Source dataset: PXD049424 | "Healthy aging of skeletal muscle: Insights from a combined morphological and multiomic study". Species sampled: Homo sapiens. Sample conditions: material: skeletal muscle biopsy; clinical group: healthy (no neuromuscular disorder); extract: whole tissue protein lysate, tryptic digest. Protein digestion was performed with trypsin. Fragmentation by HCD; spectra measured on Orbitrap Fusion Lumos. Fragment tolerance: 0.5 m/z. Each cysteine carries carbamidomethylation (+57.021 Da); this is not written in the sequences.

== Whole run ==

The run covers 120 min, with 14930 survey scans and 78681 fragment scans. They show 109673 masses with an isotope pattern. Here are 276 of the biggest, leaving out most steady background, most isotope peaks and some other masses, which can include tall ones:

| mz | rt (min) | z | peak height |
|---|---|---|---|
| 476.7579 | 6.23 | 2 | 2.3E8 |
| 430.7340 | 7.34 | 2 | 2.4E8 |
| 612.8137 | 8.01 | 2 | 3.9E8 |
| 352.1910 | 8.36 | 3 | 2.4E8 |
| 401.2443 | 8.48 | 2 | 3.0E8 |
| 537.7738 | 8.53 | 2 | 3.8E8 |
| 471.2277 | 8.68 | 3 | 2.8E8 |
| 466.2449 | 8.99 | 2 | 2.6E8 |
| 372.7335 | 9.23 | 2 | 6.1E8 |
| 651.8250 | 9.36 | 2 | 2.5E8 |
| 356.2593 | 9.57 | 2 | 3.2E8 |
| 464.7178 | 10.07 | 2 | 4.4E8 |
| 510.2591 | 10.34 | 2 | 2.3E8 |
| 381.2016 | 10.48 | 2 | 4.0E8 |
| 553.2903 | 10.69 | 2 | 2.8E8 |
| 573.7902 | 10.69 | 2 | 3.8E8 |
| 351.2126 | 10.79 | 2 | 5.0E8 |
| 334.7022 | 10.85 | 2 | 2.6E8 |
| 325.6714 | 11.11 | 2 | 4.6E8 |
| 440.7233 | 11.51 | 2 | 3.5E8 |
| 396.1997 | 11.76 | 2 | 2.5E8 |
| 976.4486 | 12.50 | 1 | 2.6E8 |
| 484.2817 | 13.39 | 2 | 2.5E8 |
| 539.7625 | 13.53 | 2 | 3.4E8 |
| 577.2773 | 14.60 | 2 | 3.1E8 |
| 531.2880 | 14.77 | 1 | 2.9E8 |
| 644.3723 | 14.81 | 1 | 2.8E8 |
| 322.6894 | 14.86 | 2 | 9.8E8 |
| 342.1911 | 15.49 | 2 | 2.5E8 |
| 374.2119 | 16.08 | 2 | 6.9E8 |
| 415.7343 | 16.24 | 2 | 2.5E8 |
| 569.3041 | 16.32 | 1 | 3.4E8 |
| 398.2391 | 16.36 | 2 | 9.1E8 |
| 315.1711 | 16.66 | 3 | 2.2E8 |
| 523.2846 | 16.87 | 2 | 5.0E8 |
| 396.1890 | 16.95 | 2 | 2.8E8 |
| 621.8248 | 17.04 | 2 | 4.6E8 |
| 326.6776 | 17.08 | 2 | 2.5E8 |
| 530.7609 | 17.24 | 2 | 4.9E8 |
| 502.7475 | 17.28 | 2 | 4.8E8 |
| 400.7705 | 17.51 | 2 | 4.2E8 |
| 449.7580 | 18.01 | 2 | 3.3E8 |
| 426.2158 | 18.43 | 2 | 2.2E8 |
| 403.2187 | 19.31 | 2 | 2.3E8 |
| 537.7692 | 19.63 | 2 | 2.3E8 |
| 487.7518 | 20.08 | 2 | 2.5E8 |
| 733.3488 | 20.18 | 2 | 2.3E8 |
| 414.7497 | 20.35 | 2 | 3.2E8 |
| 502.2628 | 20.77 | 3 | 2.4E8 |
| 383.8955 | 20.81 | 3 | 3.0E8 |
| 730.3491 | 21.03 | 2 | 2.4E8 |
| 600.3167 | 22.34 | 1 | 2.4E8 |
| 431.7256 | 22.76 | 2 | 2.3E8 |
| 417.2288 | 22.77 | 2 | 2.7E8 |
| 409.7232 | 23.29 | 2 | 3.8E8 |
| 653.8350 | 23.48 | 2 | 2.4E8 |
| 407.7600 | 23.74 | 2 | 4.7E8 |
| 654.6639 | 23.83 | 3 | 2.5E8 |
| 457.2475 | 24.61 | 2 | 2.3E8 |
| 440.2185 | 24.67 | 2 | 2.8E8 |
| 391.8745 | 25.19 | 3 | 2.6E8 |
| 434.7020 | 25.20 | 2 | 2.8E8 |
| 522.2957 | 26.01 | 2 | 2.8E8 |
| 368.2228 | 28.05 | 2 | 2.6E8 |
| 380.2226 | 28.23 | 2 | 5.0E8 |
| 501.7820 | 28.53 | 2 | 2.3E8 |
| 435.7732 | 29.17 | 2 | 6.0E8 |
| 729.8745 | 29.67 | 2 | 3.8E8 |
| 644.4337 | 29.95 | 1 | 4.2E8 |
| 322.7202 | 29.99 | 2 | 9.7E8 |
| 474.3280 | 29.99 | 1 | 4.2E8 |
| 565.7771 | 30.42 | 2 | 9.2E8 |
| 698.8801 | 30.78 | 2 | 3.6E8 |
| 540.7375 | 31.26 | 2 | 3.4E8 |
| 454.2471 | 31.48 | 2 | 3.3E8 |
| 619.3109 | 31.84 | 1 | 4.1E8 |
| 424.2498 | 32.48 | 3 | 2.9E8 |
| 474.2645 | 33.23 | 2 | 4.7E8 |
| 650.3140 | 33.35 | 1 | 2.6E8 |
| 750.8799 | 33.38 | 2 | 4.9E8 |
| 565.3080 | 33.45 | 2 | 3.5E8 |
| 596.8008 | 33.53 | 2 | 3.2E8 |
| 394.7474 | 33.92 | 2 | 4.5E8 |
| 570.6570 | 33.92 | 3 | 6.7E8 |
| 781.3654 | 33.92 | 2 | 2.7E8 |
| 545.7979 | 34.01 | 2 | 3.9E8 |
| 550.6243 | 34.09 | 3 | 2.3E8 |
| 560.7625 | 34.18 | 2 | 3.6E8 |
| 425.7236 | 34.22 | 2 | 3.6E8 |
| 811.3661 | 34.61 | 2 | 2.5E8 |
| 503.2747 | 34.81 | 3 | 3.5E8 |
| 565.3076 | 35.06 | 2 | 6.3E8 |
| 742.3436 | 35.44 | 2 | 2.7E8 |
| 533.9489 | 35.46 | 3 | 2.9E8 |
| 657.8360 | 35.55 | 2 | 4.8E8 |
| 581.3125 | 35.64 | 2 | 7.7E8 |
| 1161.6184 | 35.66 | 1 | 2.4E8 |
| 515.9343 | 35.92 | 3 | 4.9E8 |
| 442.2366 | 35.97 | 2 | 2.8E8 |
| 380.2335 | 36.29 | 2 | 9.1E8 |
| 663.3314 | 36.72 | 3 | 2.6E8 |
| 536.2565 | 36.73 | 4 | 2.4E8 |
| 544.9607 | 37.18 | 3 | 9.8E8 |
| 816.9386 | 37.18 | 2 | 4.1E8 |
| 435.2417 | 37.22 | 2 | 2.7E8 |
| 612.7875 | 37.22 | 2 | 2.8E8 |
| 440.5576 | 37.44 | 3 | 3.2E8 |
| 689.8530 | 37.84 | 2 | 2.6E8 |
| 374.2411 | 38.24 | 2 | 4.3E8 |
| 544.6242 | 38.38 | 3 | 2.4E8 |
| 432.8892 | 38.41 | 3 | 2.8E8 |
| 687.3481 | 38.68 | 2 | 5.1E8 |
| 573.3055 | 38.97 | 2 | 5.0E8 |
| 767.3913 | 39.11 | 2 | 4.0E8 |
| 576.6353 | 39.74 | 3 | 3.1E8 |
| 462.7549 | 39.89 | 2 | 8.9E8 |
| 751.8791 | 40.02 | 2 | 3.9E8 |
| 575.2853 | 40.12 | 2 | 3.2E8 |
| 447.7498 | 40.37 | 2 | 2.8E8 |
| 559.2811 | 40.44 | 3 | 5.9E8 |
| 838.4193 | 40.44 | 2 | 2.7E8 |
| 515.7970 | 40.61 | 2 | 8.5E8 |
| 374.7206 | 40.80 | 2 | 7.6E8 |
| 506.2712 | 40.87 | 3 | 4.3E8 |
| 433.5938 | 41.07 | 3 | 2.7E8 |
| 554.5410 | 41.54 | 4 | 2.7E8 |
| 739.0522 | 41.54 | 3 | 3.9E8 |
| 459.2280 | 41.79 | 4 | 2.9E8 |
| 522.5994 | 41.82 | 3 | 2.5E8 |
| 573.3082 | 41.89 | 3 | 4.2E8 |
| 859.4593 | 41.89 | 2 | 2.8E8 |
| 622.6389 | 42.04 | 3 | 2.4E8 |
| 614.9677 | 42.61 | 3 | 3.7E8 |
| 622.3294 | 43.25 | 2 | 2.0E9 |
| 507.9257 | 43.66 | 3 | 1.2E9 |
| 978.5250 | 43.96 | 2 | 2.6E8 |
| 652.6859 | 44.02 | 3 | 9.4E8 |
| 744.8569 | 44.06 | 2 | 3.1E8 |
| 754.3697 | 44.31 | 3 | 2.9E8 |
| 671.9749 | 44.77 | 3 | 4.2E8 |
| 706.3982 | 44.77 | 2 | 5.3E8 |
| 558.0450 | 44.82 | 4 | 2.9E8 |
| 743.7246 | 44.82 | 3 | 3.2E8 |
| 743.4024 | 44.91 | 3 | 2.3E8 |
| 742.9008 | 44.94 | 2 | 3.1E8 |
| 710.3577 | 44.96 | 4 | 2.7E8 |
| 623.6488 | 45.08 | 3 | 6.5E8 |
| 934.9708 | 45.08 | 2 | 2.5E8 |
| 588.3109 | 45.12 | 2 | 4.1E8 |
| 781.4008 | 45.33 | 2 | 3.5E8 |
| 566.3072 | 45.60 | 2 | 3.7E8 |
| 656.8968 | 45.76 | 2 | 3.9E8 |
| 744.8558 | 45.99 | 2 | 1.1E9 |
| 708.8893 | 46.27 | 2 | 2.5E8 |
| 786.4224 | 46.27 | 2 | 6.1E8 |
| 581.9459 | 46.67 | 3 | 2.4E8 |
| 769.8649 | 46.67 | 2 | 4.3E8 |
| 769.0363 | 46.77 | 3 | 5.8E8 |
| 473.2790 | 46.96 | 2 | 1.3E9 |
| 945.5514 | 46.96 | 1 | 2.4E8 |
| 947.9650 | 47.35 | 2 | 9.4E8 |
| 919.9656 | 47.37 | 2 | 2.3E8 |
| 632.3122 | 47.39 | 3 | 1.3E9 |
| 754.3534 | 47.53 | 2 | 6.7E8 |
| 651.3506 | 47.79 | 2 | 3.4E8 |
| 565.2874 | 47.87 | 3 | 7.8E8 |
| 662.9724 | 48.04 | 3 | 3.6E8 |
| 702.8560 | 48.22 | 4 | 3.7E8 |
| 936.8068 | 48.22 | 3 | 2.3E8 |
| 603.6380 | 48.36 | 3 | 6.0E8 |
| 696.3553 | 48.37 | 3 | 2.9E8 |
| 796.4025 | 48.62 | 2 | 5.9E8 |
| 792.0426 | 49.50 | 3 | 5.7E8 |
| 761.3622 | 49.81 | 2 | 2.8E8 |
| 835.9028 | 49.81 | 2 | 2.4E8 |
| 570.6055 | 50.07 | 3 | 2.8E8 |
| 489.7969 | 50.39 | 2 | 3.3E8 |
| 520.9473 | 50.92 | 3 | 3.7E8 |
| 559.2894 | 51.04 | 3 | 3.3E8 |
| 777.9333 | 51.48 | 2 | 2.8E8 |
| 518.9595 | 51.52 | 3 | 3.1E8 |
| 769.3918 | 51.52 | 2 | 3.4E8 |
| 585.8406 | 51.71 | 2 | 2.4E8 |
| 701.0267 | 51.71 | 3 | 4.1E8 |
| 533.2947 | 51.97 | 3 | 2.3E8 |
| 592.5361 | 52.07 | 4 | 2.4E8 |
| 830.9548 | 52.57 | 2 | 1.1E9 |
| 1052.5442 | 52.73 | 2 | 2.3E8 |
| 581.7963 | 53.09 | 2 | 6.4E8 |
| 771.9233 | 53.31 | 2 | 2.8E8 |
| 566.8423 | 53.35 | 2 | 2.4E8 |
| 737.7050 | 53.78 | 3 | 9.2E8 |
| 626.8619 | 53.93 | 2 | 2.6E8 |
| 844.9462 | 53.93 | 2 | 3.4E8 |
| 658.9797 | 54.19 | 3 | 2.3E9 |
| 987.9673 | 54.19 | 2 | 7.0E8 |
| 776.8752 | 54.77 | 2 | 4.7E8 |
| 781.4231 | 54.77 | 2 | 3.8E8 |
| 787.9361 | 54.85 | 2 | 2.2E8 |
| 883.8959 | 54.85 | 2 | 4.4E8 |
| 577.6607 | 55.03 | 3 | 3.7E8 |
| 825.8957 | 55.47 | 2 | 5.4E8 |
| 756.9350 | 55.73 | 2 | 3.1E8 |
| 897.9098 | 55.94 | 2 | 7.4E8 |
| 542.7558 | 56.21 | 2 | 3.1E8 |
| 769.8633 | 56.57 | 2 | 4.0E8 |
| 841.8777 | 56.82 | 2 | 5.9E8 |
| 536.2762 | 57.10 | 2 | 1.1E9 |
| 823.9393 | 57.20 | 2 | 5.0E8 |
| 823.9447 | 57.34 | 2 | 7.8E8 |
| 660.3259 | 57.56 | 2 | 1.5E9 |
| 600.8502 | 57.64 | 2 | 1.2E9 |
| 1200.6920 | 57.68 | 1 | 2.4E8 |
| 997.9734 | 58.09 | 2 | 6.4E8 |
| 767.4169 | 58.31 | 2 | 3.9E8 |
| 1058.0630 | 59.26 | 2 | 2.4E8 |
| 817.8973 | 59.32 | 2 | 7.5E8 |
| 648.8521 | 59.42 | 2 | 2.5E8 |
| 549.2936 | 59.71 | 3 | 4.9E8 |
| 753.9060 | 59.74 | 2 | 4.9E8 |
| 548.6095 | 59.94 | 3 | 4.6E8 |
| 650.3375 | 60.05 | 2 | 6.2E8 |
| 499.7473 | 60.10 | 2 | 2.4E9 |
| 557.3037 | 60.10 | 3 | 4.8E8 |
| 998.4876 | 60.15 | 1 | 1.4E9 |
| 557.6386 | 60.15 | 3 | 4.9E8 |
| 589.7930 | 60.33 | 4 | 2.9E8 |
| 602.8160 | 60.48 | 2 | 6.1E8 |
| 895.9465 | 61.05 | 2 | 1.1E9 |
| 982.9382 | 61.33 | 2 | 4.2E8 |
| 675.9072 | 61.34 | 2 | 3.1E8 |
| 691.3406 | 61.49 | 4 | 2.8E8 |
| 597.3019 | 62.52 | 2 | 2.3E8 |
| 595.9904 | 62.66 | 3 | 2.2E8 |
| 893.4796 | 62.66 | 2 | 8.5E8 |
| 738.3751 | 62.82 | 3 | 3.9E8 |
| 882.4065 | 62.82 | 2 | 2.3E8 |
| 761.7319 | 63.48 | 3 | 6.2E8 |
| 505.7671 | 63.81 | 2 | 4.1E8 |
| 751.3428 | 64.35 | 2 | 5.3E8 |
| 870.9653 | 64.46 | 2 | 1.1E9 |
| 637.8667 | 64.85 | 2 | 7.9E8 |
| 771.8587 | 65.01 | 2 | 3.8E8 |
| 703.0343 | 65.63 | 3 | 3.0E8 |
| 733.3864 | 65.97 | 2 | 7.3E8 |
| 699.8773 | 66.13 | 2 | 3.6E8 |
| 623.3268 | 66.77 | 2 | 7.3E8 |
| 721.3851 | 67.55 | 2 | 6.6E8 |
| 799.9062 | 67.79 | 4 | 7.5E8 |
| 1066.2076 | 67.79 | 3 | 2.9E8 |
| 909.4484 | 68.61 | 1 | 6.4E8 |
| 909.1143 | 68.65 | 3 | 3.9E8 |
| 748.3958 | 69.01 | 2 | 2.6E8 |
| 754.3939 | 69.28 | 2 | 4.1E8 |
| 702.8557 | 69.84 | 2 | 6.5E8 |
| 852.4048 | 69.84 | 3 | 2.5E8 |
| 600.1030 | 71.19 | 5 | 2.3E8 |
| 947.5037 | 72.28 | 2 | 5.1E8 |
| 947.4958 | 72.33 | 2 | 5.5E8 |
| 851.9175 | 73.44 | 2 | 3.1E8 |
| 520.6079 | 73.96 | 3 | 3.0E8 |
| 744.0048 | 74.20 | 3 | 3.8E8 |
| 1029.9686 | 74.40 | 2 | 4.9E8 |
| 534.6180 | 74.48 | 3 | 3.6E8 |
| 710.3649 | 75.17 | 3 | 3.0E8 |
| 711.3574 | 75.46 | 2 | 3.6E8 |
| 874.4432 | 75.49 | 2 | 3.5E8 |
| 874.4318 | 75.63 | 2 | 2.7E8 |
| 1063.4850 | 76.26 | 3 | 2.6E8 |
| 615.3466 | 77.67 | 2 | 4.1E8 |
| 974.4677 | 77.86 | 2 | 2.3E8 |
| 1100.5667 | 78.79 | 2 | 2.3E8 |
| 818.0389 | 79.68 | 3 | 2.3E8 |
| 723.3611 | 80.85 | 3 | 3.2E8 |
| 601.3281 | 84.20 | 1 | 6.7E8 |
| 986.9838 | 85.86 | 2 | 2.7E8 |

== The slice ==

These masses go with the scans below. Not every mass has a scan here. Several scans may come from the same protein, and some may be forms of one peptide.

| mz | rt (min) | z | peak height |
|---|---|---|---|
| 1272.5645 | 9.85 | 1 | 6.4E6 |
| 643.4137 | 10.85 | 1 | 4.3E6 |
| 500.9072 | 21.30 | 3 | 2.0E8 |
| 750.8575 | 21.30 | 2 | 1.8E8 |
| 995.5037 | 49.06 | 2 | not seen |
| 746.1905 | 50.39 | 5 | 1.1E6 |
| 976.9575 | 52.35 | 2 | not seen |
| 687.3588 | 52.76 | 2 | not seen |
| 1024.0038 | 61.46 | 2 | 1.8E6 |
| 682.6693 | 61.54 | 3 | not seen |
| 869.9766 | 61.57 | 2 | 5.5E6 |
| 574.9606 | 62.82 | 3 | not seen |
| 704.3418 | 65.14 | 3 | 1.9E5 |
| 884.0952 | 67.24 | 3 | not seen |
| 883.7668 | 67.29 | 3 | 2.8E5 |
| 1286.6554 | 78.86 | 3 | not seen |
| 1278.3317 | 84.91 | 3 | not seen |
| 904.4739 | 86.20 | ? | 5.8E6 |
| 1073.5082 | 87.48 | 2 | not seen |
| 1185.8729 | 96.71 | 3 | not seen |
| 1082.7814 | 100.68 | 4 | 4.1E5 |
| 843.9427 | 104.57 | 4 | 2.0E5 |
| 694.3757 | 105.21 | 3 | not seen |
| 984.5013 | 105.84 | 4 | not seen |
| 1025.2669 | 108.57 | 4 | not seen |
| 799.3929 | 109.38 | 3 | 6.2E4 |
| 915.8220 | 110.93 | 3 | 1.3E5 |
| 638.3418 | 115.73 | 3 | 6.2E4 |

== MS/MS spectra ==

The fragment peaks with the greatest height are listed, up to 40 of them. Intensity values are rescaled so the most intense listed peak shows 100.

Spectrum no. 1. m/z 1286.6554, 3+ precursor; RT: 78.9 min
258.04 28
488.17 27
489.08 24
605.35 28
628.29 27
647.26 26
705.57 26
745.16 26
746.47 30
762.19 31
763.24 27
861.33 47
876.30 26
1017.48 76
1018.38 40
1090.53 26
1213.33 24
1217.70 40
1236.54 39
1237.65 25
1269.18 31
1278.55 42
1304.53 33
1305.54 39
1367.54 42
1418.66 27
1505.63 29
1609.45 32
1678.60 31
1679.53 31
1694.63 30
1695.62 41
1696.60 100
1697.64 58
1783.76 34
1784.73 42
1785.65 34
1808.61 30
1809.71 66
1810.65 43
Likeliest peptide: VNVTVRPGLAMALSGSTEPCAQLSISSIGVVGTAEDNR picked at isotope +1
Conf.: unlikely, 35%
Lower-ranked matches: VNVTVRPGLAMALSGSTEPCAQ(+0.98)LSISSIGVVGTAEDNR (unlikely, 5%)
Explained peaks (top candidate): y10 at 1017.48, y8 at 861.33, b36(2+) at 1784.73, y10 13C at 1018.38, y12 at 1217.70, b18 at 1783.76, y13 at 1304.53, y7 at 762.19, b12(2+) at 605.35, y7-NH3 at 745.16, b14(2+) at 705.57

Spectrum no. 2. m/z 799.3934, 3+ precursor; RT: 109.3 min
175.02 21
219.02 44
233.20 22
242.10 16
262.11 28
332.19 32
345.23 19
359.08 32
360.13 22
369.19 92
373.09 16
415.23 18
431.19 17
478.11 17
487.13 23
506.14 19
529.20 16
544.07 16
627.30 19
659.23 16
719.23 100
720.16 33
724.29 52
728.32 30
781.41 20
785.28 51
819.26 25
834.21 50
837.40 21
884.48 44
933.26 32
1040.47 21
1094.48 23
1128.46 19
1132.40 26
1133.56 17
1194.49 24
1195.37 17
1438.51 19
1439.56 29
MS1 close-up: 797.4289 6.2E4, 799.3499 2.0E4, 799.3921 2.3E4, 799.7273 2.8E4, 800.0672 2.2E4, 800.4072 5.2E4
Likeliest peptide: SMIVSLDVLPFNFVDPNMDSR
Conf.: confident, 99%
Lower-ranked matches: none in contention
Explained peaks: y6 at 719.23, y7 at 834.21, b2 at 219.02, y6 13C at 720.16, b3 at 332.19, y3-H2O at 359.08, y8 at 933.26, b7-H2O at 728.32, y2 at 262.11, y10 at 1194.49, y1 at 175.02, y12 at 1438.51, y10 13C at 1195.37, b4 at 431.19, b12(2+) at 659.23

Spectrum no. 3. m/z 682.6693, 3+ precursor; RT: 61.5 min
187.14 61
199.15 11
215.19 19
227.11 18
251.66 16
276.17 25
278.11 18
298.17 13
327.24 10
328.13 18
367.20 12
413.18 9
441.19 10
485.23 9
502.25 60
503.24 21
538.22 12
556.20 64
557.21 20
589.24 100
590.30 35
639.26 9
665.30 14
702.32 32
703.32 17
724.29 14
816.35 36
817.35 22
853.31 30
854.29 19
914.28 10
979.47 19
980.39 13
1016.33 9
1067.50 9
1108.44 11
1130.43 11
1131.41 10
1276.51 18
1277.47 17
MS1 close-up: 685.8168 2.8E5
Likeliest peptide: TLPETLDPAEYNISPETR
Conf.: confident, 99%
Lower-ranked matches: none in contention
Explained peaks: y5 at 589.24, a2 at 187.14, y4 at 502.25, y7 at 816.35, y6 at 702.32, y2 at 276.17, y7 13C at 817.35, y4 13C at 503.24, y8 at 979.47, b2 at 215.19, b6(2+) at 328.13, y11 at 1276.51, y11 13C at 1277.47, y6 13C at 703.32, y4(2+) at 251.66, y8 13C at 980.39, y9 at 1108.44, b4 at 441.19, b10 at 1067.50, y11(2+) at 639.26, a4 at 413.18, y4-NH3 at 485.23

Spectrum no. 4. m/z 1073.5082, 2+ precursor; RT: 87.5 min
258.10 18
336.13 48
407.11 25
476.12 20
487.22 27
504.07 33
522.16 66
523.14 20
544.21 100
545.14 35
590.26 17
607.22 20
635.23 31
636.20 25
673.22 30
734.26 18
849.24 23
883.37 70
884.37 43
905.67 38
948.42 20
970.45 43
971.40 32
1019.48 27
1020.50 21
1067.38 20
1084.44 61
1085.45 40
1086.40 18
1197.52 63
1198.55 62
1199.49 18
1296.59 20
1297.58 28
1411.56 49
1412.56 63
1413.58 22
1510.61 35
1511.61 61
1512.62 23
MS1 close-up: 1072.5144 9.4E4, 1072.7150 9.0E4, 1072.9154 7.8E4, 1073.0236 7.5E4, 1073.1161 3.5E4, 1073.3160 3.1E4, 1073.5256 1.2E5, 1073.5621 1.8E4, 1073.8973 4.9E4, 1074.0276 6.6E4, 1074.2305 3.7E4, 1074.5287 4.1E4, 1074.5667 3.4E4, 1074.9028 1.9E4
Likeliest peptide: DGYADIVDVLN(+0.98)SPLEGPDQK
Conf.: probable, 90%
Lower-ranked matches: none in contention
Explained peaks: y5 at 544.21, y8 at 883.37, b5 at 522.16, y13 at 1412.56, y11 at 1198.55, y14 at 1511.61, b3 at 336.13, y8 13C at 884.37, y9 at 970.45, y10 at 1085.45, y5 13C at 545.14, b5-H2O at 504.07, y9 13C at 971.40, b6 at 635.23, y6 at 673.22, y12 at 1297.58, y4 at 487.22, b4 at 407.11, y14 13C at 1512.62, b8 at 849.24, y13 13C at 1413.58, b9 at 948.42, a6 at 607.22, b5 13C at 523.14, y10-H2O at 1067.38, y10 13C at 1086.40, y11 13C at 1199.49, b7 at 734.26, y2-NH3 at 258.10

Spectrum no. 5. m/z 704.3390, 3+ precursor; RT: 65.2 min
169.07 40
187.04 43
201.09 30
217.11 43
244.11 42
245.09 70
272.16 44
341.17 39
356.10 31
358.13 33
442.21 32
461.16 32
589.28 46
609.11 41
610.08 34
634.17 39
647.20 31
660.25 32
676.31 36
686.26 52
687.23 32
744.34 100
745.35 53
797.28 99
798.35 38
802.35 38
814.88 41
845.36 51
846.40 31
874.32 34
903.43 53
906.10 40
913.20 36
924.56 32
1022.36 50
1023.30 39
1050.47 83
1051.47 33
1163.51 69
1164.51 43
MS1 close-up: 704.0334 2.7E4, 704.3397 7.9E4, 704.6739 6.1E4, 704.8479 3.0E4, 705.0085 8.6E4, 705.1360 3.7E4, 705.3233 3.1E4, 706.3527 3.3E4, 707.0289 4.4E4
Likeliest peptide: AHFYDYPAGPFTPWTNVK
Conf.: confident, 99%
Lower-ranked matches: none in contention
Explained peaks: y6 at 744.34, b6 at 797.28, y6 13C at 745.35, y7 at 845.36, b9 at 1022.36, y11(2+) at 609.11, b5 at 634.17, b9 13C at 1023.30, b6 13C at 798.35, y4 at 461.16, b3 at 356.10, y5 at 647.20, y7 13C at 846.40

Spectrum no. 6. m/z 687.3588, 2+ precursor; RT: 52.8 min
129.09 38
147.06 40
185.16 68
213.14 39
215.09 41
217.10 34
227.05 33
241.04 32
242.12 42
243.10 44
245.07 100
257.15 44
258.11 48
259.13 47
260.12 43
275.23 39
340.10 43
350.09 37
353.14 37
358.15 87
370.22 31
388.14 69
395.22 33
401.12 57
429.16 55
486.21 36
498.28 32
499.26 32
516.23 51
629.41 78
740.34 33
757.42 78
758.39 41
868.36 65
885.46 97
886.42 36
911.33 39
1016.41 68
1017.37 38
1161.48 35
Likeliest peptide: EDLMQQLQIQK
Conf.: confident, 99%
Lower-ranked matches: none in contention
Explained peaks: b2 at 245.07, y7 at 885.46, b3 at 358.15, y6 at 757.42, y5 at 629.41, y3 at 388.14, y8 at 1016.41, y4 at 516.23, y2-H2O at 257.15, b3-H2O at 340.10, y6 13C at 758.39, y1 at 147.06, y2 at 275.23, y8 13C at 1017.37, y1-H2O at 129.09, y7 13C at 886.42, a2 at 217.10, b2-H2O at 227.05, y4-H2O at 498.28, y3-H2O at 370.22

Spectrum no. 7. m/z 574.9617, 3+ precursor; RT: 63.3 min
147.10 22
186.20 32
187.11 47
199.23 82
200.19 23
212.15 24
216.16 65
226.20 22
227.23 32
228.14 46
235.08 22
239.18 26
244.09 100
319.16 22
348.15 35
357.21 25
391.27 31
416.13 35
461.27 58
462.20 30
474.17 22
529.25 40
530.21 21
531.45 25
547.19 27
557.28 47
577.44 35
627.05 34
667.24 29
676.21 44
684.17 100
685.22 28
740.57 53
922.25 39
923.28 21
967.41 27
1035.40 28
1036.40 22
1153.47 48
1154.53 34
Likeliest peptide: GWLNVGESFLDKETK
Conf.: probable, 90%
Lower-ranked matches: none in contention
Explained peaks: y12(2+) at 684.17, b2 at 244.09, a2 at 216.16, y13(2+) at 740.57, y10 at 1153.47, y10(2+) at 577.44, y11(2+) or b6 at 627.05, y10 13C at 1154.53, y8 at 967.41, b3 at 357.21, y1 at 147.10

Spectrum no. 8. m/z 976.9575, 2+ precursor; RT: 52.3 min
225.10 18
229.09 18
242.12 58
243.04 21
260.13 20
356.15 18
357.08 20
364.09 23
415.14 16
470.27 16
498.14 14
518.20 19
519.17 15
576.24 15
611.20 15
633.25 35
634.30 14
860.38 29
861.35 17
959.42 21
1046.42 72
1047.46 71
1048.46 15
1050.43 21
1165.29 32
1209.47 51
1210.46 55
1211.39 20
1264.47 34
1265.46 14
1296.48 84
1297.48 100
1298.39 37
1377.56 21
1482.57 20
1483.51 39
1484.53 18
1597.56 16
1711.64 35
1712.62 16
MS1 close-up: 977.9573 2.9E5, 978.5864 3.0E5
Likeliest peptide: IQNNWSYGENIDEELK picked at isotope +1
Conf.: probable, 90%
Lower-ranked matches: none in contention
Explained peaks: y11 at 1296.48, y9 at 1046.42, b2 at 242.12, y10 at 1209.47, y5 at 633.25, y7 at 860.38, y2 at 260.13, y12 at 1482.57, y4 at 518.20, b2-NH3 at 225.10, b3 at 356.15, y7 13C at 861.35, b4 at 470.27, y5 13C at 634.30

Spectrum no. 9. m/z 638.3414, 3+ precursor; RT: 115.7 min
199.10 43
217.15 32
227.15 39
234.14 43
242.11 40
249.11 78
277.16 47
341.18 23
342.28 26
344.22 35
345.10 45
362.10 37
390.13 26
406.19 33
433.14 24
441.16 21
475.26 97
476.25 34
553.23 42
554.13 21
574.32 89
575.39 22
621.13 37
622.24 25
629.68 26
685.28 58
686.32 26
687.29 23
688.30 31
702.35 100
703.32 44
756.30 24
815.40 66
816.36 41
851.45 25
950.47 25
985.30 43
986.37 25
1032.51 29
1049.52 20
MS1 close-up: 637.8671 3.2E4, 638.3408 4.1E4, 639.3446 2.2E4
Likeliest peptide: no peptide assigned

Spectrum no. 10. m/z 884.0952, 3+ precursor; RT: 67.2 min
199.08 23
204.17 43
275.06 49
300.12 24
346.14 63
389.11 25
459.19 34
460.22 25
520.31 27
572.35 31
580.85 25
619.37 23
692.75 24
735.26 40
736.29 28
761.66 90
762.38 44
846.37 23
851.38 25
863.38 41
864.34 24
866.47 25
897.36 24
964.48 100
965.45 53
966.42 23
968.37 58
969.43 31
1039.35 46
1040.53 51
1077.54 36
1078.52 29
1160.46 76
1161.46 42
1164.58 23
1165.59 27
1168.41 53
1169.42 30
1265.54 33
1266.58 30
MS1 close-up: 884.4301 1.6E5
Likeliest peptide: LDEAHTTEAAESETSLTQ(+0.98)YLLAAGK
Conf.: likely, 65%
Lower-ranked matches: LDEAHTTEAAESETSLTQYLLAAGK picked at isotope +1 (unlikely, 20%)
Explained peaks (top candidate): y4 at 346.14, b9 at 968.37, y9 at 965.45, b11 at 1168.41, y3 at 275.06, b10 at 1039.35, y2 at 204.17, y7 at 735.26, y5 at 459.19, y6 at 572.35, b9 13C at 969.43, b11 13C at 1169.42, y10 at 1078.52, y11 at 1165.59, b10(2+) at 520.31, b13(2+) at 692.75, b8 at 897.36, y8-H2O or y24(3+) at 846.37, b12-H2O(2+) at 619.37, y9 13C at 966.42

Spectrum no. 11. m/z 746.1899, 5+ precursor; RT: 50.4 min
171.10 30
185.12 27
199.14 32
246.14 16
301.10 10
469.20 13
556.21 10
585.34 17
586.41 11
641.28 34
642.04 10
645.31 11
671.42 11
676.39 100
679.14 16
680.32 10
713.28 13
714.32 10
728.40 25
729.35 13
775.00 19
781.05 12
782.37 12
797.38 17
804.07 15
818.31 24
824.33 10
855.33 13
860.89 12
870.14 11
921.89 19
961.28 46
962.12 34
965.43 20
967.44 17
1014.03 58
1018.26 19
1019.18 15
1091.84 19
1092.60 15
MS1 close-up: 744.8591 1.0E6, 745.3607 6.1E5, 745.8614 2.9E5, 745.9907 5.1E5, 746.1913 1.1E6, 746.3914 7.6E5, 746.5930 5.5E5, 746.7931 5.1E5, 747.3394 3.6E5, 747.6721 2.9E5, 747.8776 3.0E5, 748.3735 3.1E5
Likeliest peptide: GTSSTLLFPHSTQLSGSNLPSSTAADPKPGLTSEVLK picked at isotope +1
Conf.: unlikely, 25%
Lower-ranked matches: GTSSTLLFPHSTQLSGSN(+0.98)LPSSTAADPKPGLTSEVLK (unlikely, 15%); GTSSTLLFPHSTQ(+0.98)LSGSNLPSSTAADPKPGLTSEVLK (unlikely, 5%)
Explained peaks (top candidate): y6 at 676.39, b29(3+) at 961.28, b19(2+) at 965.43, b3 at 246.14

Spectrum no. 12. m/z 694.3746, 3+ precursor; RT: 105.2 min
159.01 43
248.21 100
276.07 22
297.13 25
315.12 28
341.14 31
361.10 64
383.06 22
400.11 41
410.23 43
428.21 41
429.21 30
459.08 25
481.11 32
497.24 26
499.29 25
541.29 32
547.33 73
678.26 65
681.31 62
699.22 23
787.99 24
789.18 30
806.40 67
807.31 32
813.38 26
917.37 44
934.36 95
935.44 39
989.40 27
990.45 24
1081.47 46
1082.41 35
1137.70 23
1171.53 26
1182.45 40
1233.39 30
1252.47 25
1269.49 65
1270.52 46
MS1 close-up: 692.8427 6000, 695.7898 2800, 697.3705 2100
Likeliest peptide: IGGSILASLSTFQQMWITK
Conf.: confident, 99%
Lower-ranked matches: none in contention
Explained peaks: y2 at 248.21, y7 at 934.36, y4 at 547.33, y6 at 806.40, y10 at 1269.49, y5 at 678.26, y3 at 361.10, b8-H2O at 681.31, y10 13C at 1270.52, y8 at 1081.47, b17(2+) at 917.37, imm. W at 159.01, b5-H2O at 410.23, b5 at 428.21, y9 at 1182.45, y7 13C at 935.44, y8 13C at 1082.41, y6 13C at 807.31, b6 at 541.29, y6-NH3 at 789.18, b4 at 315.12, y10-NH3 at 1252.47, b4-H2O at 297.13, b8 at 699.22

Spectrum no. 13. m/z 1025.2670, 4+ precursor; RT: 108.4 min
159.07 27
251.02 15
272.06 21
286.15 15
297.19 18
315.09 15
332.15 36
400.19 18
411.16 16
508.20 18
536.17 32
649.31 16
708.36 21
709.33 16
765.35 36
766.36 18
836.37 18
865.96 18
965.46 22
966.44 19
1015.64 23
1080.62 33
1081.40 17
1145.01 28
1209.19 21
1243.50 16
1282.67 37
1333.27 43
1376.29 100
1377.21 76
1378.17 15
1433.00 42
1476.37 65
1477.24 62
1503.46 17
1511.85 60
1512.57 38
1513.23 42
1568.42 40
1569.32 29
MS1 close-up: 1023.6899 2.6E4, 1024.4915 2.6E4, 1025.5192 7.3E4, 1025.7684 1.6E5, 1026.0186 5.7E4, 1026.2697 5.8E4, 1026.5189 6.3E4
Likeliest peptide: YSVWIGGSILASLSTFQQMWITKQEYDEAGPSIVHR
Conf.: probable, 90%
Lower-ranked matches: none in contention
Explained peaks: y23(2+) at 1376.29, y25(2+) at 1476.37, y26(2+) at 1511.85, y24(2+) at 1433.00, y27(2+) at 1568.42, b3-H2O at 332.15, y7 at 765.35, y18(2+) or y10 at 1080.62, b4 at 536.17, y19(2+) at 1145.01, imm. W at 159.07, y9 at 965.46, y6 at 708.36, y8 at 836.37, a4 at 508.20, y7 13C at 766.36, b5 at 649.31, y3 at 411.16, y11 at 1243.50, b2 at 251.02

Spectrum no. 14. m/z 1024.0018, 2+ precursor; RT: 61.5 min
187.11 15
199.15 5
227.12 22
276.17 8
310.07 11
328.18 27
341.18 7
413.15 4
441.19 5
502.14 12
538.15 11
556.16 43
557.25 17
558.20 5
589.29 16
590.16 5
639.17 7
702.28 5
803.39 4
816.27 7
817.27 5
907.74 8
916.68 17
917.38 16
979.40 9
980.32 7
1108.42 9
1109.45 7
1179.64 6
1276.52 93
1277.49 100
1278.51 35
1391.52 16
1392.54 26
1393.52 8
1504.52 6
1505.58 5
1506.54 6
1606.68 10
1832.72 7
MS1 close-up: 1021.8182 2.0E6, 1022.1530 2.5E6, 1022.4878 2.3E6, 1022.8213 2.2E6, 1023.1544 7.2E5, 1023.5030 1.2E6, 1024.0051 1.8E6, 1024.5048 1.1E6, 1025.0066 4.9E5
Relative to scan 3, the neutral mass is about 1.00 Da heavier. Recurring here: that scan's b4, y2, y4, y5, y6 and y11(2+).
Likeliest peptide: TLPETLDPAEYN(+0.98)ISPETR
Conf.: possible, 55%
Lower-ranked matches: TLPETLDPAEYNISPETR picked at isotope +1 (unlikely, 30%)
Explained peaks (top candidate): y11 at 1277.49, y11 13C at 1278.51, y12 at 1392.54, y16(2+) at 916.68, y5 at 589.29, a2 at 187.11, y4 at 502.14, y14 at 1606.68, y2 at 276.17, y12 13C at 1393.52, y16 at 1832.72, y11(2+) at 639.17, b4 at 441.19, y5 13C at 590.16, y6 at 702.28, a4 at 413.15

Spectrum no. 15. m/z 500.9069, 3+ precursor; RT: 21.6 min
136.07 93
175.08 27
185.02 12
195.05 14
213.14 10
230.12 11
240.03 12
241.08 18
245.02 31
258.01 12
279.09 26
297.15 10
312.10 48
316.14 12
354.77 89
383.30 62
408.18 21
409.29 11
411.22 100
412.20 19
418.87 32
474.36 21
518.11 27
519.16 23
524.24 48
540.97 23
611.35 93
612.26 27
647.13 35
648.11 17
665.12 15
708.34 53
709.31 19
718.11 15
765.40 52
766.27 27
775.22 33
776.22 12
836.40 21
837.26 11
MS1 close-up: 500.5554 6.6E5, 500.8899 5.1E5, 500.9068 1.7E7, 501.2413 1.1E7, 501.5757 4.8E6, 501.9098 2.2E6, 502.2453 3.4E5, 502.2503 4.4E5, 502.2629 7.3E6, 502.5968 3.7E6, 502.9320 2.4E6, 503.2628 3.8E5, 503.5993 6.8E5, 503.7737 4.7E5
Against scan 13, the neutral mass is about 2597.34 Da lighter. Shared peaks include scan 13's y3, y6, y7 and y8.
Likeliest peptide: QEYDEAGPSIVHR
Conf.: confident, 99%
Lower-ranked matches: none in contention
Explained peaks: y3 at 411.22, y5 at 611.35, imm. Y at 136.07, y6(2+) at 354.77, y7(2+) at 383.30, y6 at 708.34, y7 at 765.40, y2 at 312.10, y4 at 524.24, b5-H2O at 647.13, b7-H2O at 775.22, y8(2+) at 418.87, y5 13C at 612.26, y1 at 175.08, y7 13C at 766.27, b4-H2O at 518.11, y10(2+) at 540.97, y8 at 836.40, y9-H2O(2+) at 474.36, y3 13C at 412.20, y6 13C at 709.31, b2-NH3 at 241.08, b5-H2O 13C at 648.11, b5 at 665.12, b2-H2O at 240.03, b2 at 258.01, b7-H2O 13C at 776.22, a2 at 230.12, y8 13C at 837.26

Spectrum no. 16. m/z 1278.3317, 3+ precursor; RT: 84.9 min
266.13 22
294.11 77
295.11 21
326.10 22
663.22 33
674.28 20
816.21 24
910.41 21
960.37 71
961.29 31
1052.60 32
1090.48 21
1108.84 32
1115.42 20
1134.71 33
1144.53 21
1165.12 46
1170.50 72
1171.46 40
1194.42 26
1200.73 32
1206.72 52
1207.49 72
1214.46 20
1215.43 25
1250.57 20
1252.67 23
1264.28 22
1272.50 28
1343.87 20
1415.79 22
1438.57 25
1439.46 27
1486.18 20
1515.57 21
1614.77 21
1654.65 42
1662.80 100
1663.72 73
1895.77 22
Likeliest peptide: TNPPVPPSGDTELLSFPVEIQVTAATPIPEQDKESK picked at isotope +1
Conf.: possible, 55%
Lower-ranked matches: none in contention
Explained peaks: y31(2+) or b32-H2O(2+) at 1662.80, y22(2+) at 1207.49, y10 at 1170.50, y8 at 960.37, y34(3+) at 1206.72, y10 13C at 1171.46, y31(3+) at 1108.84, y8 13C at 961.29, y23(2+) at 1264.28, y20(2+) at 1090.48

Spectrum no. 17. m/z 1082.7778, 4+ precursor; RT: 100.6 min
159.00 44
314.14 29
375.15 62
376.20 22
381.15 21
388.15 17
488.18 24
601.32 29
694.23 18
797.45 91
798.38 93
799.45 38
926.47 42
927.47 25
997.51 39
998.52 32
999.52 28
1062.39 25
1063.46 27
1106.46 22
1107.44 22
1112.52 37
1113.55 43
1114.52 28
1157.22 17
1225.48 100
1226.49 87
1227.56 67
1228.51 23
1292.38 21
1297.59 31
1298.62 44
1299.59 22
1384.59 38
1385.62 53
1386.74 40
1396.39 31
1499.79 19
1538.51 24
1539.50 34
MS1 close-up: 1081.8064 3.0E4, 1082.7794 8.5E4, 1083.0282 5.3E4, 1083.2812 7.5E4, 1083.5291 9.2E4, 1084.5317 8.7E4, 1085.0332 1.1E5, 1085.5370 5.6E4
Likeliest peptide: KSDLFQDDLYPDTPGPEPALEADEWLSGQDAEPVLISLR picked at isotope +1
Conf.: possible, 60%
Lower-ranked matches: KSDLFQDDLYPDTPGPEPALEADEWLSGQ(+0.98)DAEPVLISLR (unlikely, 15%); KSDLFQ(+0.98)DDLYPDTPGPEPALEADEWLSGQDAEPVLISLR (unlikely, 10%)
Explained peaks (top candidate): b10 at 1225.48, y7 at 797.45, b10 13C at 1226.49, y3 at 375.15, imm. W at 159.00, y8 at 926.47, y9 at 997.51, y13 at 1384.59, y10 at 1112.52, y12 at 1297.59, y5 at 601.32, b3-NH3 at 314.14, b9 at 1062.39, y8 13C at 927.47, b13 at 1538.51, y4 at 488.18, y3 13C at 376.20

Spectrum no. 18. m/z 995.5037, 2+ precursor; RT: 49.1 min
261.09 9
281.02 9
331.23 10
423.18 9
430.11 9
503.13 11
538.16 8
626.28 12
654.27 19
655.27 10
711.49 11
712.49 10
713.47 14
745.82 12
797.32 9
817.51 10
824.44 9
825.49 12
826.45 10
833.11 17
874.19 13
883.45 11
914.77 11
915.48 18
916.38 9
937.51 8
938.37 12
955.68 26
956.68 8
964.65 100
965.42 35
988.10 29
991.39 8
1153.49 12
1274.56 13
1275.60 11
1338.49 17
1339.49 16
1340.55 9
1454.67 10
Likeliest peptide: no peptide assigned

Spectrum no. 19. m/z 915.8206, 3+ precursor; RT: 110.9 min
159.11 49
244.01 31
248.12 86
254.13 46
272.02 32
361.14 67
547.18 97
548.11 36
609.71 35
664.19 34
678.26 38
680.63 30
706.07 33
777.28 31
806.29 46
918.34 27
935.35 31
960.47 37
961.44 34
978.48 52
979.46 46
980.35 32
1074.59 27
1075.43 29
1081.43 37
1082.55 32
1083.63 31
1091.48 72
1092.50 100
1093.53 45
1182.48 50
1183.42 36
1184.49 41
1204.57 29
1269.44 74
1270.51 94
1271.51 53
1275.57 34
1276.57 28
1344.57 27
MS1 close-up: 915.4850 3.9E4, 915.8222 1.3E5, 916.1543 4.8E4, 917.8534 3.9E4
Likeliest peptide: KYSVWIGGSILASLSTFQQMWITK picked at isotope +1
Conf.: possible, 45%
Lower-ranked matches: KYSVWIGGSILASLSTFQ(+0.98)QMWITK (unlikely, 35%); KYSVWIGGSILASLSTFQQ(+0.98)MWITK (unlikely, 10%)
Explained peaks (top candidate): y4 at 547.18, y2 at 248.12, y10 at 1269.44, b10 at 1091.48, y3 at 361.14, b9 at 978.48, y9 at 1182.48, imm. W at 159.11, y6 at 806.29, y5 at 678.26, y8 at 1081.43, y4 13C at 548.11, y9 13C at 1183.42, b12 at 1275.57, b5 at 664.19, y8 13C at 1082.55, b6 at 777.28, b11 at 1204.57, b12 13C at 1276.57, y16-H2O(2+) at 918.34, b13-H2O at 1344.57, b10-NH3 at 1074.59

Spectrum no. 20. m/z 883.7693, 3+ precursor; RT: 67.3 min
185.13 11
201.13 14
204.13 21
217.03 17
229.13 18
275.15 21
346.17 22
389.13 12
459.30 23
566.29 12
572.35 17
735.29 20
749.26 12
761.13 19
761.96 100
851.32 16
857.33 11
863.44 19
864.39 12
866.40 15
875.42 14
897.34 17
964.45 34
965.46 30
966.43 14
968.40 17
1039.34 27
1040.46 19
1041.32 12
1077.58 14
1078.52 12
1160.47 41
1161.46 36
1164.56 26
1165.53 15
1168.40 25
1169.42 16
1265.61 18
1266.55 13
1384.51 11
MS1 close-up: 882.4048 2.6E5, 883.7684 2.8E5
Likeliest peptide: LDEAHTTEAAESETSLTQYLLAAGK
Conf.: confident, 99%
Lower-ranked matches: none in contention
Explained peaks: y9 at 964.45, b10 or b19(2+) at 1039.34, y11 at 1164.56, b11 at 1168.40, y5 at 459.30, y4 at 346.17, y2 at 204.13, y3 at 275.15, y7 at 735.29, y8 at 863.44, b2 at 229.13, y12 at 1265.61, b9 at 968.40, y6 at 572.35, b8 at 897.34, b11 13C at 1169.42, y11 13C at 1165.53, y10 at 1077.58, a2 at 201.13, y12 13C at 1266.55, y8 13C at 864.39, y10 13C at 1078.52, b5 at 566.29, b13 at 1384.51

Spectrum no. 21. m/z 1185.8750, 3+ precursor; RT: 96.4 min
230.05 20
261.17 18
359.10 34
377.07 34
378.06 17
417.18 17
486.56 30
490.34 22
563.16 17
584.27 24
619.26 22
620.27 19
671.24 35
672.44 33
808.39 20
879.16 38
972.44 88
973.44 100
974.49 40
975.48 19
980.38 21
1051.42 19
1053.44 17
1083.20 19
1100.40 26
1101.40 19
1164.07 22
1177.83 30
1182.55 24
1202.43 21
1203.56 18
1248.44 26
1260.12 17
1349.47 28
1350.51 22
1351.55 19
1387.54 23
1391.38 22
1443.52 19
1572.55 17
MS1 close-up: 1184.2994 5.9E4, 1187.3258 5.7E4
Likeliest peptide: DNFLEVPNLSDSLCEDEEVTFQ(+0.98)PGFSPQPSR picked at isotope +1
Conf.: possible, 45%
Lower-ranked matches: DNFLEVPNLSDSLCEDEEVTFQPGFSPQPSR picked at isotope +2 (possible, 40%)
Explained peaks (top candidate): y9 at 972.44, y6 at 671.24, y3 at 359.10, b3 at 377.07, y12 at 1349.47, y5 at 584.27, b5 at 619.26, y12 13C at 1350.51, b17-H2O(2+) at 980.38, b2 at 230.05

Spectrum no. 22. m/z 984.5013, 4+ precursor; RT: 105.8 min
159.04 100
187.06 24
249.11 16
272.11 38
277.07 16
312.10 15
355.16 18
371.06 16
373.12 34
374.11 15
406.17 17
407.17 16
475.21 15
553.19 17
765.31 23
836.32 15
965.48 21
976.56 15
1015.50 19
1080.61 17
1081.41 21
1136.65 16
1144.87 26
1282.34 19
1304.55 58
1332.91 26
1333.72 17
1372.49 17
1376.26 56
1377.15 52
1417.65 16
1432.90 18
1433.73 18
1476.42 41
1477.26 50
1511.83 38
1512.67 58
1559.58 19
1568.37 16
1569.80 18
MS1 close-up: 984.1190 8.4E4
Relative to scan 13, this peptide measures about 163.06 Da lighter. The peaks in common include scan 13's y7, y8, y9, y23(2+), y24(2+), y25(2+), y26(2+) and y27(2+). Moved by the same mass: scan 13's b4 to 373.12 (b3 here).
Likeliest peptide: SVWIGGSILASLSTFQQMWITKQEYDEAGPSIVHR
Conf.: confident, 99%
Lower-ranked matches: none in contention
Explained peaks: imm. W at 159.04, y23(2+) at 1376.26, y25(2+) at 1476.42, y26(2+) at 1511.83, b5(2+) at 272.11, b3 at 373.12, y22(2+) at 1332.91, b2 at 187.06, y7 at 765.31, y9 at 965.48, b23(2+) or y21(2+) at 1282.34, y17(2+) at 1015.50, b3-H2O or y6(2+) at 355.16, y24(2+) at 1432.90, y10 or y18(2+) at 1080.61, y12 at 1372.49, y27(2+) at 1568.37, y8 at 836.32, y2 at 312.10

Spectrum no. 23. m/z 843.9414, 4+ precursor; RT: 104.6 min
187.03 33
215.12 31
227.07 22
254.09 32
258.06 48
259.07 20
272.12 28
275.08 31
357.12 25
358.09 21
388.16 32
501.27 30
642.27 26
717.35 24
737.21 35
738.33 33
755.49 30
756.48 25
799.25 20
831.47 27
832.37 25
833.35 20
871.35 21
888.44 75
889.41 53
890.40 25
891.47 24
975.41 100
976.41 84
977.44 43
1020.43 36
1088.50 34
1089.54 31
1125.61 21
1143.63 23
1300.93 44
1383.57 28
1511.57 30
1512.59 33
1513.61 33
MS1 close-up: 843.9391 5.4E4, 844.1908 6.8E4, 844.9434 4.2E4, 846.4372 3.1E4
Likeliest peptide: LTGLTSSIPEMILGHLFSQEELSGNSELIQK picked at isotope +1
Conf.: likely, 80%
Lower-ranked matches: LTGLTSSIPEMILGHLFSQ(+0.98)EELSGNSELIQK (unlikely, 5%); LTGLTSSIPEMILGHLFSQEELSGN(+0.98)SELIQK (unlikely, 5%)
Explained peaks (top candidate): y9 at 975.41, y8 at 888.44, y8 13C at 889.41, y2-NH3 at 258.06, y10 at 1088.50, a2 at 187.03, y3 at 388.16, b3-H2O at 254.09, y2 at 275.08, b2 at 215.12, y4 at 501.27, b3 at 272.12, y7 at 831.47, b7-H2O at 642.27, a4 at 357.12, y6 at 717.35, y8-NH3 at 871.35

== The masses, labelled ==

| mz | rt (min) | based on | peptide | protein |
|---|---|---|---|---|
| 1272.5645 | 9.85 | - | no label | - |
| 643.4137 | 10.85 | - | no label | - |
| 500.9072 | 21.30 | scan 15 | QEYDEAGPSIVHR | ACTA1 (or a close relative) |
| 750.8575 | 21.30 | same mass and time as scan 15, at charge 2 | QEYDEAGPSIVHR | ACTA1 (or a close relative) |
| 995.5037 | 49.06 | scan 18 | no label | - |
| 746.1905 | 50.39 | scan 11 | GTSSTLLFPHSTQLSGSNLPSSTAADPKPGLTSEVLK picked at isotope +1 (only a guess) | MLIP, if the peptide is right |
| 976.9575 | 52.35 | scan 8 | IQNNWSYGENIDEELK picked at isotope +1 | RYR1 |
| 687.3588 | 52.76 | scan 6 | EDLMQQLQIQK | PPP1R3A |
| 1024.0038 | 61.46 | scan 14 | TLPETLDPAEYN(+0.98)ISPETR (uncertain) | NDUFB4 |
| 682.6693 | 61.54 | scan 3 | TLPETLDPAEYNISPETR | NDUFB4 |
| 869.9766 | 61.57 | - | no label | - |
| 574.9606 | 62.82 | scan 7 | GWLNVGESFLDKETK | TTN |
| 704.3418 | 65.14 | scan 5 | AHFYDYPAGPFTPWTNVK | TTN |
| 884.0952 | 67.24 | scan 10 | LDEAHTTEAAESETSLTQ(+0.98)YLLAAGK (uncertain) | TTN |
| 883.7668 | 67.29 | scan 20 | LDEAHTTEAAESETSLTQYLLAAGK | TTN |
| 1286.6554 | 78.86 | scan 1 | VNVTVRPGLAMALSGSTEPCAQLSISSIGVVGTAEDNR picked at isotope +1 (only a guess) | DDT (or a close relative), if the peptide is right |
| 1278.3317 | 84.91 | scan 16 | TNPPVPPSGDTELLSFPVEIQVTAATPIPEQDKESK picked at isotope +1 (uncertain) | TTN, if the peptide is right |
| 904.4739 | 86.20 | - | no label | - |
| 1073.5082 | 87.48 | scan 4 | DGYADIVDVLN(+0.98)SPLEGPDQK | ACOT2 (or a close relative) |
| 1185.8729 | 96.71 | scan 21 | DNFLEVPNLSDSLCEDEEVTFQ(+0.98)PGFSPQPSR picked at isotope +1 (uncertain) | PPP1R3A |
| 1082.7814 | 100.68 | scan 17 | KSDLFQDDLYPDTPGPEPALEADEWLSGQDAEPVLISLR picked at isotope +1 (modification uncertain) | CORO6 |
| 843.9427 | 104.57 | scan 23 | LTGLTSSIPEMILGHLFSQEELSGNSELIQK picked at isotope +1 (modification uncertain) | NDRG2 |
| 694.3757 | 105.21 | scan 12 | IGGSILASLSTFQQMWITK | ACTA1 |
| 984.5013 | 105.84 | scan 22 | SVWIGGSILASLSTFQQMWITKQEYDEAGPSIVHR | ACTA1 |
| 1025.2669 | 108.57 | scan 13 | YSVWIGGSILASLSTFQQMWITKQEYDEAGPSIVHR | ACTA1 |
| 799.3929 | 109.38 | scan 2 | SMIVSLDVLPFNFVDPNMDSR | TTN |
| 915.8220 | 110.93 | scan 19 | KYSVWIGGSILASLSTFQQMWITK picked at isotope +1 (modification uncertain) | ACTA1 |
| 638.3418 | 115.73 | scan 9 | no label | - |

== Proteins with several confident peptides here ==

- Scans 2, 5, 7, 10 and 20: 4 peptides of Isoform 6 of Titin (TTN, Q8WZ42-6). These scans cover residues 3685-3699, 4284-4301, 4890-4914 and 5342-5362 of its 5604 residues. Scan 16 may belong here too.
- Scans 6 and 21: 2 peptides of Protein phosphatase 1 regulatory subunit 3A (PPP1R3A, Q16821). These scans cover residues 13-43 and 117-127 of its 1122 residues.
- Scans 12, 13, 15, 19 and 22: 5 peptides of Actin, alpha skeletal muscle (ACTA1, P68133). These scans cover residues 338-374 of its 377 residues. 1 of the peptides could also come from a close relative.